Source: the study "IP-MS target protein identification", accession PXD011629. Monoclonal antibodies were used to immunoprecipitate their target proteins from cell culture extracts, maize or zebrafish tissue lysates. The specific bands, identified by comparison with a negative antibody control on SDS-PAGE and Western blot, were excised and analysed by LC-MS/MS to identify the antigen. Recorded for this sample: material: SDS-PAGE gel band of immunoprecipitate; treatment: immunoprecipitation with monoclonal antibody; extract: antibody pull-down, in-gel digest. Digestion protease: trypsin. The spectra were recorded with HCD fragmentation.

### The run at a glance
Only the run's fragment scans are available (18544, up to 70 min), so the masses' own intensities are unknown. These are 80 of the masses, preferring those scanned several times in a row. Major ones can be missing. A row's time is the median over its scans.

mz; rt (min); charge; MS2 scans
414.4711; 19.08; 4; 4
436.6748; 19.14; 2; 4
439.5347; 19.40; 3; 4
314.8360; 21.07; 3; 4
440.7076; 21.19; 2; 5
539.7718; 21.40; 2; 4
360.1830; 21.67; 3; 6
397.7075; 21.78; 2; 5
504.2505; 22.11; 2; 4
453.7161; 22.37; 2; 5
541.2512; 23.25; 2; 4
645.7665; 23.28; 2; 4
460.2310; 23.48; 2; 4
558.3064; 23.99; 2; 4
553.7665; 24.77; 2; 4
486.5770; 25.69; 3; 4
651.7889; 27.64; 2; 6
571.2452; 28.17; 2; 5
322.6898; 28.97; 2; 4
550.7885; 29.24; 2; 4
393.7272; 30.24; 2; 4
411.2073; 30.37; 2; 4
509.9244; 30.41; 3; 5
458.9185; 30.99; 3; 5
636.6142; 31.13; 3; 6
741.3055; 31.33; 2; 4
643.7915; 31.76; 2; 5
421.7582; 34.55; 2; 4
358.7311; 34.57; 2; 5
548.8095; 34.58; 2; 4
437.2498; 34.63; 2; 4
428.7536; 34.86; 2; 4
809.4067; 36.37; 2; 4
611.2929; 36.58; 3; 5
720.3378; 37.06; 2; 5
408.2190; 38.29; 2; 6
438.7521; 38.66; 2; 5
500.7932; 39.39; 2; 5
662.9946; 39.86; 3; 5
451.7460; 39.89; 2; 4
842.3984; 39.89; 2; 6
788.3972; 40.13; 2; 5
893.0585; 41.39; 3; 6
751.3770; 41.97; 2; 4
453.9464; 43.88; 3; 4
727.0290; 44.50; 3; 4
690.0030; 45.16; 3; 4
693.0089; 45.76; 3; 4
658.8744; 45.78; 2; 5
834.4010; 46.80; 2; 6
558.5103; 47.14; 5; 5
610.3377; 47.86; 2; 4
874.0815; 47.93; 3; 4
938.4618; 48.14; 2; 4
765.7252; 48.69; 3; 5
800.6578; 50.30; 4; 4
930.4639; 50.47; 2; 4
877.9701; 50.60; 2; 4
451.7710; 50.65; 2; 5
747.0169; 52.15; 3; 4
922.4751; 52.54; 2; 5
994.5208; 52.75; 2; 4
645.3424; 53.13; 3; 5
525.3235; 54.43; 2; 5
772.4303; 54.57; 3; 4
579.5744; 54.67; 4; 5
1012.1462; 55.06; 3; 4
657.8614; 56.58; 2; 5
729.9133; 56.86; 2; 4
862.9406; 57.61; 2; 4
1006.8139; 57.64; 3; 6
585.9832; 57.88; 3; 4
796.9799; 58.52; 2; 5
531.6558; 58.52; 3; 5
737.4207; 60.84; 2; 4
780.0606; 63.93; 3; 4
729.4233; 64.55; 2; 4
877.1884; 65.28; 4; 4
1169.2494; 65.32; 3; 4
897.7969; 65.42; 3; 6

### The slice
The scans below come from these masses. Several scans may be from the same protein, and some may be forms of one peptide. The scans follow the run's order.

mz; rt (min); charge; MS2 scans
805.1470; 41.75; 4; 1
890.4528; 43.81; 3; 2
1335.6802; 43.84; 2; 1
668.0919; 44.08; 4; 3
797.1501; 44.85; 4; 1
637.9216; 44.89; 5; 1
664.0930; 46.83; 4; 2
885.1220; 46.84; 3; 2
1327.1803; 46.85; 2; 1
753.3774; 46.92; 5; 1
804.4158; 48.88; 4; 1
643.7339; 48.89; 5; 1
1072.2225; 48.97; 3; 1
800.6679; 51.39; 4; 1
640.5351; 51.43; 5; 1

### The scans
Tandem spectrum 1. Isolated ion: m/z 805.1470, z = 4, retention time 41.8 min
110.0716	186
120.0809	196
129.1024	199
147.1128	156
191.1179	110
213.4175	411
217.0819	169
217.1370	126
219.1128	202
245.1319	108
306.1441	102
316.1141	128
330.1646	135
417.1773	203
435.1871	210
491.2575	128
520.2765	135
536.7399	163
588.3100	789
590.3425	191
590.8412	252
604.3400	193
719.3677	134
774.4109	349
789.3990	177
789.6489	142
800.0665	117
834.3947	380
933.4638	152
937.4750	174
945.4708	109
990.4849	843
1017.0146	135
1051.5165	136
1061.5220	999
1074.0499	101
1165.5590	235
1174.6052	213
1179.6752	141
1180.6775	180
Top candidate: M(ox)ESGKEASVHIQLEGRPSILEM(ox)DETSALK
Certainty: 0.60
Protein: Integrin alpha-4 (ITGA4, P13612, Homo sapiens), if the peptide is right
Annotated peaks: 147.1128 [y1], 1017.0146 [y18^2], 536.7399 [b10^2], 933.4638 [b17^2], 129.1024 [y1-18], 110.0716 [immonium H]

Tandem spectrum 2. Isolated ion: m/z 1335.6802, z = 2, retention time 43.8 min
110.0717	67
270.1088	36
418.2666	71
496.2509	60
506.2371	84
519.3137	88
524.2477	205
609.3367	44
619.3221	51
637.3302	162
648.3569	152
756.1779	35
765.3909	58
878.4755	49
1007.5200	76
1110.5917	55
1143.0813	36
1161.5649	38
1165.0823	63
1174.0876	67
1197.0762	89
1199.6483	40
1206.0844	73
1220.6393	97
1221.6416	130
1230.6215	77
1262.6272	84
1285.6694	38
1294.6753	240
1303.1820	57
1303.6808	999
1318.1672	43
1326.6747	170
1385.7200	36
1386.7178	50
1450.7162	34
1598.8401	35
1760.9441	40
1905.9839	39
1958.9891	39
Top candidate: EASVHIQLEGRPSILEM(ox)DETSALK selected as M+1
Certainty: 0.90
Protein: Integrin alpha-4 (ITGA4, P13612, Homo sapiens)
Annotated peaks: 418.2666 [y4], 519.3137 [y5], 648.3569 [y6], 524.2477 [b5], 637.3302 [b6], 765.3909 [b7], 878.4755 [b8], 1007.5200 [b9], 1220.6393 [b11], 1385.7200 [y13-64], 1598.8401 [y15-64], 270.1088 [b3-18], 506.2371 [b5-18], 619.3221 [b6-18], 1386.7178 [b13-18], 1197.0762 [b22-17^2], 496.2509 [a5], 609.3367 [a6], 1303.1820 [parent-64^2], 1326.6747 [parent-17^2], 110.0717 [immonium H], 1221.6416 [b11 13C], 1303.6808 [parent-64^2 13C]

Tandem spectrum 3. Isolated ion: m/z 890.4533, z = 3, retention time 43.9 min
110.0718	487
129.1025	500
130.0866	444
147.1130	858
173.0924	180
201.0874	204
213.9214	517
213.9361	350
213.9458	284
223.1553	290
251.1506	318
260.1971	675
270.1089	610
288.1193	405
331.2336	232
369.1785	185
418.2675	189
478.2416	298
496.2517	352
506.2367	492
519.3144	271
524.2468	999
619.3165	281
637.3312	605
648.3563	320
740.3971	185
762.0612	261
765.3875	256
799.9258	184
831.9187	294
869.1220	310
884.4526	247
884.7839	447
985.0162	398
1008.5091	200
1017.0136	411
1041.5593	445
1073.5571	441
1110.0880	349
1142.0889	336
Top candidate: EASVHIQLEGRPSILEM(ox)DETSALK
Certainty: 0.99
Protein: Integrin alpha-4 (ITGA4, P13612, Homo sapiens)
Annotated peaks: 147.1130 [y1], 260.1971 [y2], 331.2336 [y3], 418.2675 [y4], 519.3144 [y5], 648.3563 [y6], 831.9187 [y15^2], 1017.0136 [y18^2], 1073.5571 [y19^2], 1142.0889 [y20^2], 201.0874 [b2], 288.1193 [b3], 524.2468 [b5], 637.3312 [b6], 765.3875 [b7], 129.1025 [y1-18], 130.0866 [y1-17], 799.9258 [y15-64^2], 985.0162 [y18-64^2], 1008.5091 [y18-17^2], 1041.5593 [y19-64^2], 1110.0880 [y20-64^2], 270.1089 [b3-18], 369.1785 [b4-18], 506.2367 [b5-18], 619.3165 [b6-18], 173.0924 [a2], 496.2517 [a5], 869.1220 [parent-64^3], 884.4526 [parent-18^3], 884.7839 [parent-17^3], 223.1553 [internal HI-28], 251.1506 [internal HI], 110.0718 [immonium H]

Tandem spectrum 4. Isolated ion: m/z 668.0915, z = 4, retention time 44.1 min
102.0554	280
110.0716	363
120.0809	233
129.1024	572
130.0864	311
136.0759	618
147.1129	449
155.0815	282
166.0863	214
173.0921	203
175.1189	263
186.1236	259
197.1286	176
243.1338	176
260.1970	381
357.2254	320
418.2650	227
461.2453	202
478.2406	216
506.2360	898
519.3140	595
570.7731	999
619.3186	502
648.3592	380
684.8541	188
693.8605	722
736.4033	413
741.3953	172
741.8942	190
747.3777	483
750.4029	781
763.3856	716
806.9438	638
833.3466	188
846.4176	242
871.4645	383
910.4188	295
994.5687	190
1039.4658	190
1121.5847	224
Same neutral mass as scan 3, in a different charge state and at about the same time. The peaks in common include scan 3's y1, y2, y4, y5 and y6.
Top candidate: EASVHIQLEGRPSILEM(ox)DETSALK
Certainty: 0.90
Protein: Integrin alpha-4 (ITGA4, P13612, Homo sapiens)
Annotated peaks: 147.1129 [y1], 260.1970 [y2], 418.2650 [y4], 519.3140 [y5], 648.3592 [y6], 763.3856 [y7], 910.4188 [y8], 1039.4658 [y9], 129.1024 [y1-18], 130.0864 [y1-17], 846.4176 [y8-64], 506.2360 [b5-18], 619.3186 [b6-18], 747.3777 [b7-18], 693.8605 [b13-18^2], 750.4029 [b14-18^2], 806.9438 [b15-18^2], 871.4645 [b16-18^2], 102.0554 [a1], 173.0921 [a2], 243.1338 [internal LE], 110.0716 [immonium H]

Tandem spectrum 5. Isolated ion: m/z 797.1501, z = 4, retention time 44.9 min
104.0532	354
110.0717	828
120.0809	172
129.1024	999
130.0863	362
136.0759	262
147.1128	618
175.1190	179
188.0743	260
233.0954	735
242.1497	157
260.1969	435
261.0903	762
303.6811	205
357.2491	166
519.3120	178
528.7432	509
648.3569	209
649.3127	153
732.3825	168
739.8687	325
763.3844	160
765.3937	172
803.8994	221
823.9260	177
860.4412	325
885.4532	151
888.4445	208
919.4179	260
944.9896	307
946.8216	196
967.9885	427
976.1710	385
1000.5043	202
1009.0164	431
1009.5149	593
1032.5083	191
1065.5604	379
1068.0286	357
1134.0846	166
Relative to scan 3, this peptide measures about 516.23 Da heavier. Shared peaks include that scan's y1, y2, y5 and y6.
Top candidate: MESGKEASVHIQLEGRPSILEMDETSALK
Certainty: 0.90
Protein: Integrin alpha-4 (ITGA4, P13612, Homo sapiens)
Annotated peaks: 147.1128 [y1], 260.1969 [y2], 519.3120 [y5], 648.3569 [y6], 763.3844 [y7], 823.9260 [y15^2], 888.4445 [y16^2], 944.9896 [y17^2], 1009.0164 [y18^2], 1065.5604 [y19^2], 1134.0846 [y20^2], 946.8216 [y26^3], 261.0903 [b2], 919.4179 [b9], 528.7432 [b10^2], 649.3127 [b12^2], 129.1024 [y1-18], 130.0863 [y1-17], 1000.5043 [y18-17^2], 233.0954 [a2], 242.1497 [internal IQ], 104.0532 [immonium M], 110.0717 [immonium H], 1009.5149 [y18^2 13C]

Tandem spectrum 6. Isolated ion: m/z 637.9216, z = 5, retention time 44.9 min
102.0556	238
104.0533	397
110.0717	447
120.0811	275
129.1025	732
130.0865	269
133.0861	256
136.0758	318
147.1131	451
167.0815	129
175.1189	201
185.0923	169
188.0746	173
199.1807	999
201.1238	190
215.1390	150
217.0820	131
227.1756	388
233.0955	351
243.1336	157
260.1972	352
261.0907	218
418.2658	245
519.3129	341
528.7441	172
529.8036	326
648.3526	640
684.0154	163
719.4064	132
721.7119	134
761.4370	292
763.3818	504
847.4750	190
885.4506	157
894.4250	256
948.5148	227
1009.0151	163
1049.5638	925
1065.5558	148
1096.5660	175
Same neutral mass as scan 5, in a different charge state and at about the same time. Shared peaks include that scan's b10^2, y1, y2, y5, y6, y7, y18^2 and y19^2.
Top candidate: MESGKEASVHIQLEGRPSILEMDETSALK
Certainty: 0.90
Protein: Integrin alpha-4 (ITGA4, P13612, Homo sapiens)
Annotated peaks: 147.1131 [y1], 260.1972 [y2], 418.2658 [y4], 519.3129 [y5], 648.3526 [y6], 763.3818 [y7], 894.4250 [y8], 1009.0151 [y18^2], 1065.5558 [y19^2], 261.0907 [b2], 528.7441 [b10^2], 684.0154 [b19^3], 721.7119 [b20^3], 129.1025 [y1-18], 130.0865 [y1-17], 201.1238 [y4-17^2], 233.0955 [a2], 167.0815 [internal PS-18], 185.0923 [internal PS], 199.1807 [internal IL-28], 215.1390 [internal LE-28], 217.0820 [internal ES], 227.1756 [internal IL], 243.1336 [internal LE], 102.0556 [immonium E], 104.0533 [immonium M], 110.0717 [immonium H]

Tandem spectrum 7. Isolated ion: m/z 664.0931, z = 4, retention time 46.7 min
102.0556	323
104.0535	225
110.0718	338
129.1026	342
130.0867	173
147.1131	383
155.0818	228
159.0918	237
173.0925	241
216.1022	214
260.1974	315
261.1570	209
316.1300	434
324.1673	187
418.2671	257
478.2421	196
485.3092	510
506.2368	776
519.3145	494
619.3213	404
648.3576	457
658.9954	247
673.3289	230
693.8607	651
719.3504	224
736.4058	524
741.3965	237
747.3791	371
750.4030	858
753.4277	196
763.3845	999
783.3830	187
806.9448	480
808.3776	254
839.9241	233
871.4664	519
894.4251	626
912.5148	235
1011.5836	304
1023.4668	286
Compared with scan 4, this peptide measures about 15.99 Da lighter. The peaks in common include scan 4's y1, y2, y4, y5, y6 and y7. Moved by the same mass: that scan's y8 to 894.4251, y9 to 1023.4668.
Top candidate: EASVHIQLEGRPSILEMDETSALK
Certainty: 0.90
Protein: Integrin alpha-4 (ITGA4, P13612, Homo sapiens)
Annotated peaks: 147.1131 [y1], 260.1974 [y2], 418.2671 [y4], 519.3145 [y5], 648.3576 [y6], 763.3845 [y7], 894.4251 [y8], 1023.4668 [y9], 129.1026 [y1-18], 130.0867 [y1-17], 506.2368 [b5-18], 619.3213 [b6-18], 747.3791 [b7-18], 693.8607 [b13-18^2], 750.4030 [b14-18^2], 806.9448 [b15-18^2], 871.4664 [b16-18^2], 102.0556 [a1], 173.0925 [a2], 324.1673 [internal SVH], 104.0535 [immonium M], 110.0718 [immonium H]

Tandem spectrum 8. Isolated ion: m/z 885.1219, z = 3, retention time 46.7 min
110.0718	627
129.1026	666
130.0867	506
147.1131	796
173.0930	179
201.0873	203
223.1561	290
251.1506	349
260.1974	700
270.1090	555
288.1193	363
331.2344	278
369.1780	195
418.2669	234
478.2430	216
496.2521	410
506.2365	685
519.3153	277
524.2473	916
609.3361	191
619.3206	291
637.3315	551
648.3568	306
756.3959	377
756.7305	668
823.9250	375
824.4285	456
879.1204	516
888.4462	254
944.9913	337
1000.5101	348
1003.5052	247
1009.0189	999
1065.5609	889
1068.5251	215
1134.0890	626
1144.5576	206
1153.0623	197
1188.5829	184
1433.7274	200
The same neutral mass as scan 7, in a different charge state and at about the same time. Shared peaks include that scan's y1, y2, y4, y5 and y6.
Top candidate: EASVHIQLEGRPSILEMDETSALK
Certainty: 0.99
Protein: Integrin alpha-4 (ITGA4, P13612, Homo sapiens)
Annotated peaks: 147.1131 [y1], 260.1974 [y2], 331.2344 [y3], 418.2669 [y4], 519.3153 [y5], 648.3568 [y6], 1433.7274 [y13], 823.9250 [y15^2], 888.4462 [y16^2], 944.9913 [y17^2], 1009.0189 [y18^2], 1065.5609 [y19^2], 1134.0890 [y20^2], 201.0873 [b2], 288.1193 [b3], 524.2473 [b5], 637.3315 [b6], 1003.5052 [b18^2], 129.1026 [y1-18], 130.0867 [y1-17], 1000.5101 [y18-17^2], 270.1090 [b3-18], 369.1780 [b4-18], 506.2365 [b5-18], 619.3206 [b6-18], 1153.0623 [b21-18^2], 1188.5829 [b22-18^2], 173.0930 [a2], 496.2521 [a5], 609.3361 [a6], 879.1204 [parent-18^3], 223.1561 [internal HI-28], 251.1506 [internal HI], 110.0718 [immonium H], 824.4285 [y15^2 13C]

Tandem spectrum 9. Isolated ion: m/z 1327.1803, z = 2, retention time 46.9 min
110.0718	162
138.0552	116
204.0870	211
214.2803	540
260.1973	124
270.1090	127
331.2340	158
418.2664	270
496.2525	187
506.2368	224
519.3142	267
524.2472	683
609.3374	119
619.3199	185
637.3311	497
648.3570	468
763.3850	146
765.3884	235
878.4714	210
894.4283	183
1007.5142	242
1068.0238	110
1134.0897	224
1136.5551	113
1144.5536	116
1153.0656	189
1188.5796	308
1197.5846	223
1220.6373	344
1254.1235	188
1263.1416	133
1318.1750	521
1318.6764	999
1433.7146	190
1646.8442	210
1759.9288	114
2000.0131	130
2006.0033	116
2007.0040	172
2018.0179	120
Same neutral mass as scan 8, at another charge and at about the same time. Shared peaks include that scan's b6, y2, y3, y4, y5, y6, y13 and y20^2.
Top candidate: EASVHIQLEGRPSILEMDETSALK
Certainty: 0.99
Protein: Integrin alpha-4 (ITGA4, P13612, Homo sapiens)
Annotated peaks: 260.1973 [y2], 331.2340 [y3], 418.2664 [y4], 519.3142 [y5], 648.3570 [y6], 763.3850 [y7], 894.4283 [y8], 1136.5551 [y10], 1433.7146 [y13], 1646.8442 [y15], 1134.0897 [y20^2], 524.2472 [b5], 637.3311 [b6], 765.3884 [b7], 878.4714 [b8], 1007.5142 [b9], 1220.6373 [b11], 1759.9288 [b16], 2006.0033 [b18], 1068.0238 [b19^2], 1197.5846 [b22^2], 1254.1235 [b23^2], 2000.0131 [y18-17], 270.1090 [b3-18], 506.2368 [b5-18], 619.3199 [b6-18], 1153.0656 [b21-18^2], 1188.5796 [b22-18^2], 496.2525 [a5], 609.3374 [a6], 1318.1750 [parent-18^2], 1318.6764 [parent-17^2], 110.0718 [immonium H], 2007.0040 [b18 13C]

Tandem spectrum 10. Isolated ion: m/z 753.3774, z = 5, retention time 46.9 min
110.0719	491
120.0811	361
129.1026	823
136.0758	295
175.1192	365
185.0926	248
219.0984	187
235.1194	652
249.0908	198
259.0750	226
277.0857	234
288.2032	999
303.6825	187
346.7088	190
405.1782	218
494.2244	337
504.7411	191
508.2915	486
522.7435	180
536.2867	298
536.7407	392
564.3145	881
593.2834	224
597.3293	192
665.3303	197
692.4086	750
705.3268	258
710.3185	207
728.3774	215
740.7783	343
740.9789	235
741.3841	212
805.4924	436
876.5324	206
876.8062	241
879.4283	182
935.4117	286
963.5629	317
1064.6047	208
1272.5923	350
Top candidate: M(ox)ESGKEASVHIQLEGRPSILEM(ox)DETSALKFEIR
Certainty: 0.90
Protein: Integrin alpha-4 (ITGA4, P13612, Homo sapiens)
Annotated peaks: 175.1192 [y1], 288.2032 [y2], 564.3145 [y4], 692.4086 [y5], 346.7088 [y5^2], 805.4924 [y6], 876.5324 [y7], 963.5629 [y8], 1064.6047 [y9], 597.3293 [y10^2], 277.0857 [b2], 935.4117 [b9], 536.7407 [b10^2], 593.2834 [b11^2], 259.0750 [b2-18], 249.0908 [a2], 185.0926 [internal PS], 110.0719 [immonium H], 120.0811 [immonium F]

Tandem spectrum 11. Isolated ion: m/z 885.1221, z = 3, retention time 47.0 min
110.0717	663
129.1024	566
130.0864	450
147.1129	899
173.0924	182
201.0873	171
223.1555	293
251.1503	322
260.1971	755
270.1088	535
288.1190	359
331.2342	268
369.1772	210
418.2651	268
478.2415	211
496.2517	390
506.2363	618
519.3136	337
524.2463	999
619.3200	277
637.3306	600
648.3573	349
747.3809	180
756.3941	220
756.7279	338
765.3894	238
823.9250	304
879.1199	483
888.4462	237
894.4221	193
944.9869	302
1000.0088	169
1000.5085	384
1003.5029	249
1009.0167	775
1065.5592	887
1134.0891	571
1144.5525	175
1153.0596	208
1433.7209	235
Same precursor as scan 8 and at about the same time. The peaks in common include that scan's y6, y13, y15^2, y16^2, y17^2, y18^2, y19^2 and y20^2.
Top candidate: EASVHIQLEGRPSILEMDETSALK
Certainty: 0.99
Protein: Integrin alpha-4 (ITGA4, P13612, Homo sapiens)
Annotated peaks: 147.1129 [y1], 260.1971 [y2], 331.2342 [y3], 418.2651 [y4], 519.3136 [y5], 648.3573 [y6], 894.4221 [y8], 1433.7209 [y13], 823.9250 [y15^2], 888.4462 [y16^2], 944.9869 [y17^2], 1009.0167 [y18^2], 1065.5592 [y19^2], 1134.0891 [y20^2], 201.0873 [b2], 288.1190 [b3], 524.2463 [b5], 637.3306 [b6], 765.3894 [b7], 1003.5029 [b18^2], 129.1024 [y1-18], 130.0864 [y1-17], 1000.0088 [y18-18^2], 1000.5085 [y18-17^2], 270.1088 [b3-18], 369.1772 [b4-18], 506.2363 [b5-18], 619.3200 [b6-18], 747.3809 [b7-18], 1153.0596 [b21-18^2], 173.0924 [a2], 496.2517 [a5], 879.1199 [parent-18^3], 223.1555 [internal HI-28], 251.1503 [internal HI], 110.0717 [immonium H]

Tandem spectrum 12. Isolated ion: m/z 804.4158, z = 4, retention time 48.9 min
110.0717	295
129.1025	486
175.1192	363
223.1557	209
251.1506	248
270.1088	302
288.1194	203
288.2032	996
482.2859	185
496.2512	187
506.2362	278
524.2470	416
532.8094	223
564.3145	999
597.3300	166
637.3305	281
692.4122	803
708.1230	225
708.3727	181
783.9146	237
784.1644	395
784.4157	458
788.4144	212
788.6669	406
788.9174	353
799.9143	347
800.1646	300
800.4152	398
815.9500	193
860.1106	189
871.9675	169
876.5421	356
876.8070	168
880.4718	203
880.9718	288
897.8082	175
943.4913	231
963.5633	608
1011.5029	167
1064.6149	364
Compared with scan 3, the neutral mass is about 545.30 Da heavier. Shared peaks include that scan's b3, b5 and b6. Shifted by that mass: that scan's y1 to 692.4122 (y5 here), y4 to 963.5633 (y8 here), y5 to 1064.6149 (y9 here).
Top candidate: EASVHIQLEGRPSILEM(ox)DETSALKFEIR
Certainty: 0.99
Protein: Integrin alpha-4 (ITGA4, P13612, Homo sapiens)
Annotated peaks: 175.1192 [y1], 288.2032 [y2], 564.3145 [y4], 692.4122 [y5], 963.5633 [y8], 482.2859 [y8^2], 1064.6149 [y9], 532.8094 [y9^2], 597.3300 [y10^2], 860.1106 [y22^3], 897.8082 [y23^3], 943.4913 [y24^3], 288.1194 [b3], 524.2470 [b5], 637.3305 [b6], 815.9500 [b15^2], 880.4718 [b16^2], 1011.5029 [b18^2], 270.1088 [b3-18], 506.2362 [b5-18], 496.2512 [a5], 788.4144 [parent-64^4], 799.9143 [parent-18^4], 800.1646 [parent-17^4], 223.1557 [internal HI-28], 251.1506 [internal HI], 110.0717 [immonium H], 788.6669 [parent-64^4 13C], 788.9174 [parent-64^4 13C2], 800.4152 [parent-17^4 13C], 880.9718 [b16^2 13C]

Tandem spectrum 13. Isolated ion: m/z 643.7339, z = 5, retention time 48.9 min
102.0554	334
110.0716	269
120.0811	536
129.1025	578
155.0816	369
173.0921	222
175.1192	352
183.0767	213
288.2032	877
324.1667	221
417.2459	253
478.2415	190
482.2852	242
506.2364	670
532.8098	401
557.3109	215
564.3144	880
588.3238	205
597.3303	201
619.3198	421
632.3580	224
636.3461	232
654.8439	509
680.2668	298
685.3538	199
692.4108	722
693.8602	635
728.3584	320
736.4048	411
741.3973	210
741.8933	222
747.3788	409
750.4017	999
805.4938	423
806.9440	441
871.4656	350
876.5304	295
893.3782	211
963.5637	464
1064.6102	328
Same neutral mass as scan 12, in a different charge state and at about the same time. Recurring here: that scan's y2, y4, y5, y8, y8^2, y9, y9^2 and y10^2.
Top candidate: EASVHIQLEGRPSILEM(ox)DETSALKFEIR
Certainty: 0.90
Protein: Integrin alpha-4 (ITGA4, P13612, Homo sapiens)
Annotated peaks: 175.1192 [y1], 288.2032 [y2], 417.2459 [y3], 564.3144 [y4], 692.4108 [y5], 805.4938 [y6], 876.5304 [y7], 963.5637 [y8], 482.2852 [y8^2], 1064.6102 [y9], 532.8098 [y9^2], 597.3303 [y10^2], 654.8439 [y11^2], 728.3584 [y12^2], 588.3238 [y10-18^2], 183.0767 [b2-18], 506.2364 [b5-18], 619.3198 [b6-18], 747.3788 [b7-18], 693.8602 [b13-18^2], 750.4017 [b14-18^2], 806.9440 [b15-18^2], 871.4656 [b16-18^2], 102.0554 [a1], 173.0921 [a2], 324.1667 [internal SVH], 110.0716 [immonium H], 120.0811 [immonium F]

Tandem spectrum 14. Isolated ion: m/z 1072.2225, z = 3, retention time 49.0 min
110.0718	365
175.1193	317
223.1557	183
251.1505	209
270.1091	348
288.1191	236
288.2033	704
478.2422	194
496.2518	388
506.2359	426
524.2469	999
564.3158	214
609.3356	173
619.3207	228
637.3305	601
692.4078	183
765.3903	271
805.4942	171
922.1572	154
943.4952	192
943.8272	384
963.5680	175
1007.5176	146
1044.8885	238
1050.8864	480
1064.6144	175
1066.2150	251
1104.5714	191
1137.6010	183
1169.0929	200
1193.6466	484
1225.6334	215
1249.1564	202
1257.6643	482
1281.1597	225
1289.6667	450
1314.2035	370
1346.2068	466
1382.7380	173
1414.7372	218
The same neutral mass as scan 12, in a different charge state and at about the same time. The peaks in common include that scan's b5, b6, y1, y2, y4, y5, y8 and y9.
Top candidate: EASVHIQLEGRPSILEM(ox)DETSALKFEIR
Certainty: 0.99
Protein: Integrin alpha-4 (ITGA4, P13612, Homo sapiens)
Annotated peaks: 175.1193 [y1], 288.2033 [y2], 564.3158 [y4], 692.4078 [y5], 805.4942 [y6], 963.5680 [y8], 1064.6144 [y9], 1193.6466 [y10], 1104.5714 [y19^2], 1169.0929 [y20^2], 1225.6334 [y21^2], 1289.6667 [y22^2], 1346.2068 [y23^2], 1414.7372 [y24^2], 288.1191 [b3], 524.2469 [b5], 637.3305 [b6], 765.3903 [b7], 1007.5176 [b9], 1257.6643 [y22-64^2], 1281.1597 [y22-17^2], 1314.2035 [y23-64^2], 1382.7380 [y24-64^2], 270.1091 [b3-18], 506.2359 [b5-18], 619.3207 [b6-18], 496.2518 [a5], 609.3356 [a6], 1050.8864 [parent-64^3], 1066.2150 [parent-18^3], 223.1557 [internal HI-28], 251.1505 [internal HI], 110.0718 [immonium H]

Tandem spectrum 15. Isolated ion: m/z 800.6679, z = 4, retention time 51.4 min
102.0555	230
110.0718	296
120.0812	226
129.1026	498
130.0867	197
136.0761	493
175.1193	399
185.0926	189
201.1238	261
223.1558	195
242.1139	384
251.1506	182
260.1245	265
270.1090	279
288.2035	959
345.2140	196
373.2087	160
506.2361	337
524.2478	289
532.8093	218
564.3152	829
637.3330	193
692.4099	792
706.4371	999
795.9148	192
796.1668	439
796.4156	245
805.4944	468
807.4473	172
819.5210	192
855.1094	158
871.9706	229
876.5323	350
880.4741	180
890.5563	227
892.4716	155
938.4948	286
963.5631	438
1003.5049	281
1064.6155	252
Top candidate: EASVHIQLEGRPSILEMDETSALKFEIR selected as M+1
Certainty: 0.90
Protein: Integrin alpha-4 (ITGA4, P13612, Homo sapiens)
Annotated peaks: 175.1193 [y1], 288.2035 [y2], 564.3152 [y4], 692.4099 [y5], 805.4944 [y6], 876.5323 [y7], 963.5631 [y8], 1064.6155 [y9], 532.8093 [y9^2], 892.4716 [y23^3], 524.2478 [b5], 637.3330 [b6], 880.4741 [b16^2], 1003.5049 [b18^2], 270.1090 [b3-18], 506.2361 [b5-18], 102.0555 [a1], 260.1245 [a3], 795.9148 [parent-18^4], 796.1668 [parent-17^4], 185.0926 [internal PS], 201.1238 [internal SI], 223.1558 [internal HI-28], 251.1506 [internal HI], 373.2087 [internal TSAL], 110.0718 [immonium H], 120.0812 [immonium F], 796.4156 [parent-17^4 13C]

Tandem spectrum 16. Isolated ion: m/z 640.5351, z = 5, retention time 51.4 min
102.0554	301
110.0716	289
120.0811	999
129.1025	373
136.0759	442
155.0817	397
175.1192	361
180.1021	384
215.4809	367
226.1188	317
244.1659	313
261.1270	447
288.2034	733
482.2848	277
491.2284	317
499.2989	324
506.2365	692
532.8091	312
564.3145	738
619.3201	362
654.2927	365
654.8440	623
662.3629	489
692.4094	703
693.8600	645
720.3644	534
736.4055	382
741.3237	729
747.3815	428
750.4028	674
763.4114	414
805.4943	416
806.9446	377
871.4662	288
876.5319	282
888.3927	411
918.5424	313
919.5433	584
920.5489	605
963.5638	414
Relative to scan 13, the neutral mass is about 15.99 Da lighter. The peaks in common include scan 13's y4, y5, y6, y7, y8, y8^2, y9^2 and y11^2. Shifted by that mass, divided by the ion's charge: scan 13's y12^2 to 720.3644.
Top candidate: EASVHIQLEGRPSILEMDETSALKFEIR
Certainty: 0.90
Protein: Integrin alpha-4 (ITGA4, P13612, Homo sapiens)
Annotated peaks: 175.1192 [y1], 288.2034 [y2], 564.3145 [y4], 692.4094 [y5], 805.4943 [y6], 876.5319 [y7], 963.5638 [y8], 482.2848 [y8^2], 532.8091 [y9^2], 654.8440 [y11^2], 720.3644 [y12^2], 506.2365 [b5-18], 619.3201 [b6-18], 747.3815 [b7-18], 693.8600 [b13-18^2], 750.4028 [b14-18^2], 806.9446 [b15-18^2], 871.4662 [b16-18^2], 102.0554 [a1], 110.0716 [immonium H], 120.0811 [immonium F]
Looks chimeric with: GDPQVYEELFSYSC(cam)PK (3+), giving 244.1659 [y2], 491.2284 [y4], 654.2927 [y5], 741.3237 [y6], 888.3927 [y7]

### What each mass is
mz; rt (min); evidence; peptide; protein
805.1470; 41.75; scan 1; M(ox)ESGKEASVHIQLEGRPSILEM(ox)DETSALK (uncertain); ITGA4, if the peptide is right
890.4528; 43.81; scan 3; EASVHIQLEGRPSILEM(ox)DETSALK; ITGA4
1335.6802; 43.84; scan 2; EASVHIQLEGRPSILEM(ox)DETSALK selected as M+1; ITGA4
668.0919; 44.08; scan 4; EASVHIQLEGRPSILEM(ox)DETSALK; ITGA4
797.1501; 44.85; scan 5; MESGKEASVHIQLEGRPSILEMDETSALK; ITGA4
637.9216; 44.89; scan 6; MESGKEASVHIQLEGRPSILEMDETSALK; ITGA4
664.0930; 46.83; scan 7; EASVHIQLEGRPSILEMDETSALK; ITGA4
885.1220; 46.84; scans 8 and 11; EASVHIQLEGRPSILEMDETSALK; ITGA4
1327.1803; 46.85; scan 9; EASVHIQLEGRPSILEMDETSALK; ITGA4
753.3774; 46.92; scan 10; M(ox)ESGKEASVHIQLEGRPSILEM(ox)DETSALKFEIR; ITGA4
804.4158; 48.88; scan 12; EASVHIQLEGRPSILEM(ox)DETSALKFEIR; ITGA4
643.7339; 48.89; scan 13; EASVHIQLEGRPSILEM(ox)DETSALKFEIR; ITGA4
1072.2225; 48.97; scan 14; EASVHIQLEGRPSILEM(ox)DETSALKFEIR; ITGA4
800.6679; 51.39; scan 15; EASVHIQLEGRPSILEMDETSALKFEIR selected as M+1; ITGA4
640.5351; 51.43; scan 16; EASVHIQLEGRPSILEMDETSALKFEIR; ITGA4

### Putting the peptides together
- Scans 2, 3, 4, 5, 6, 7, 8, 9, 10, 11, 12, 13, 14, 15 and 16: 4 peptides of Integrin alpha-4 (ITGA4, P13612, Homo sapiens). These scans cover residues 907-939 of its 1032 residues. Scan 1 may belong here too.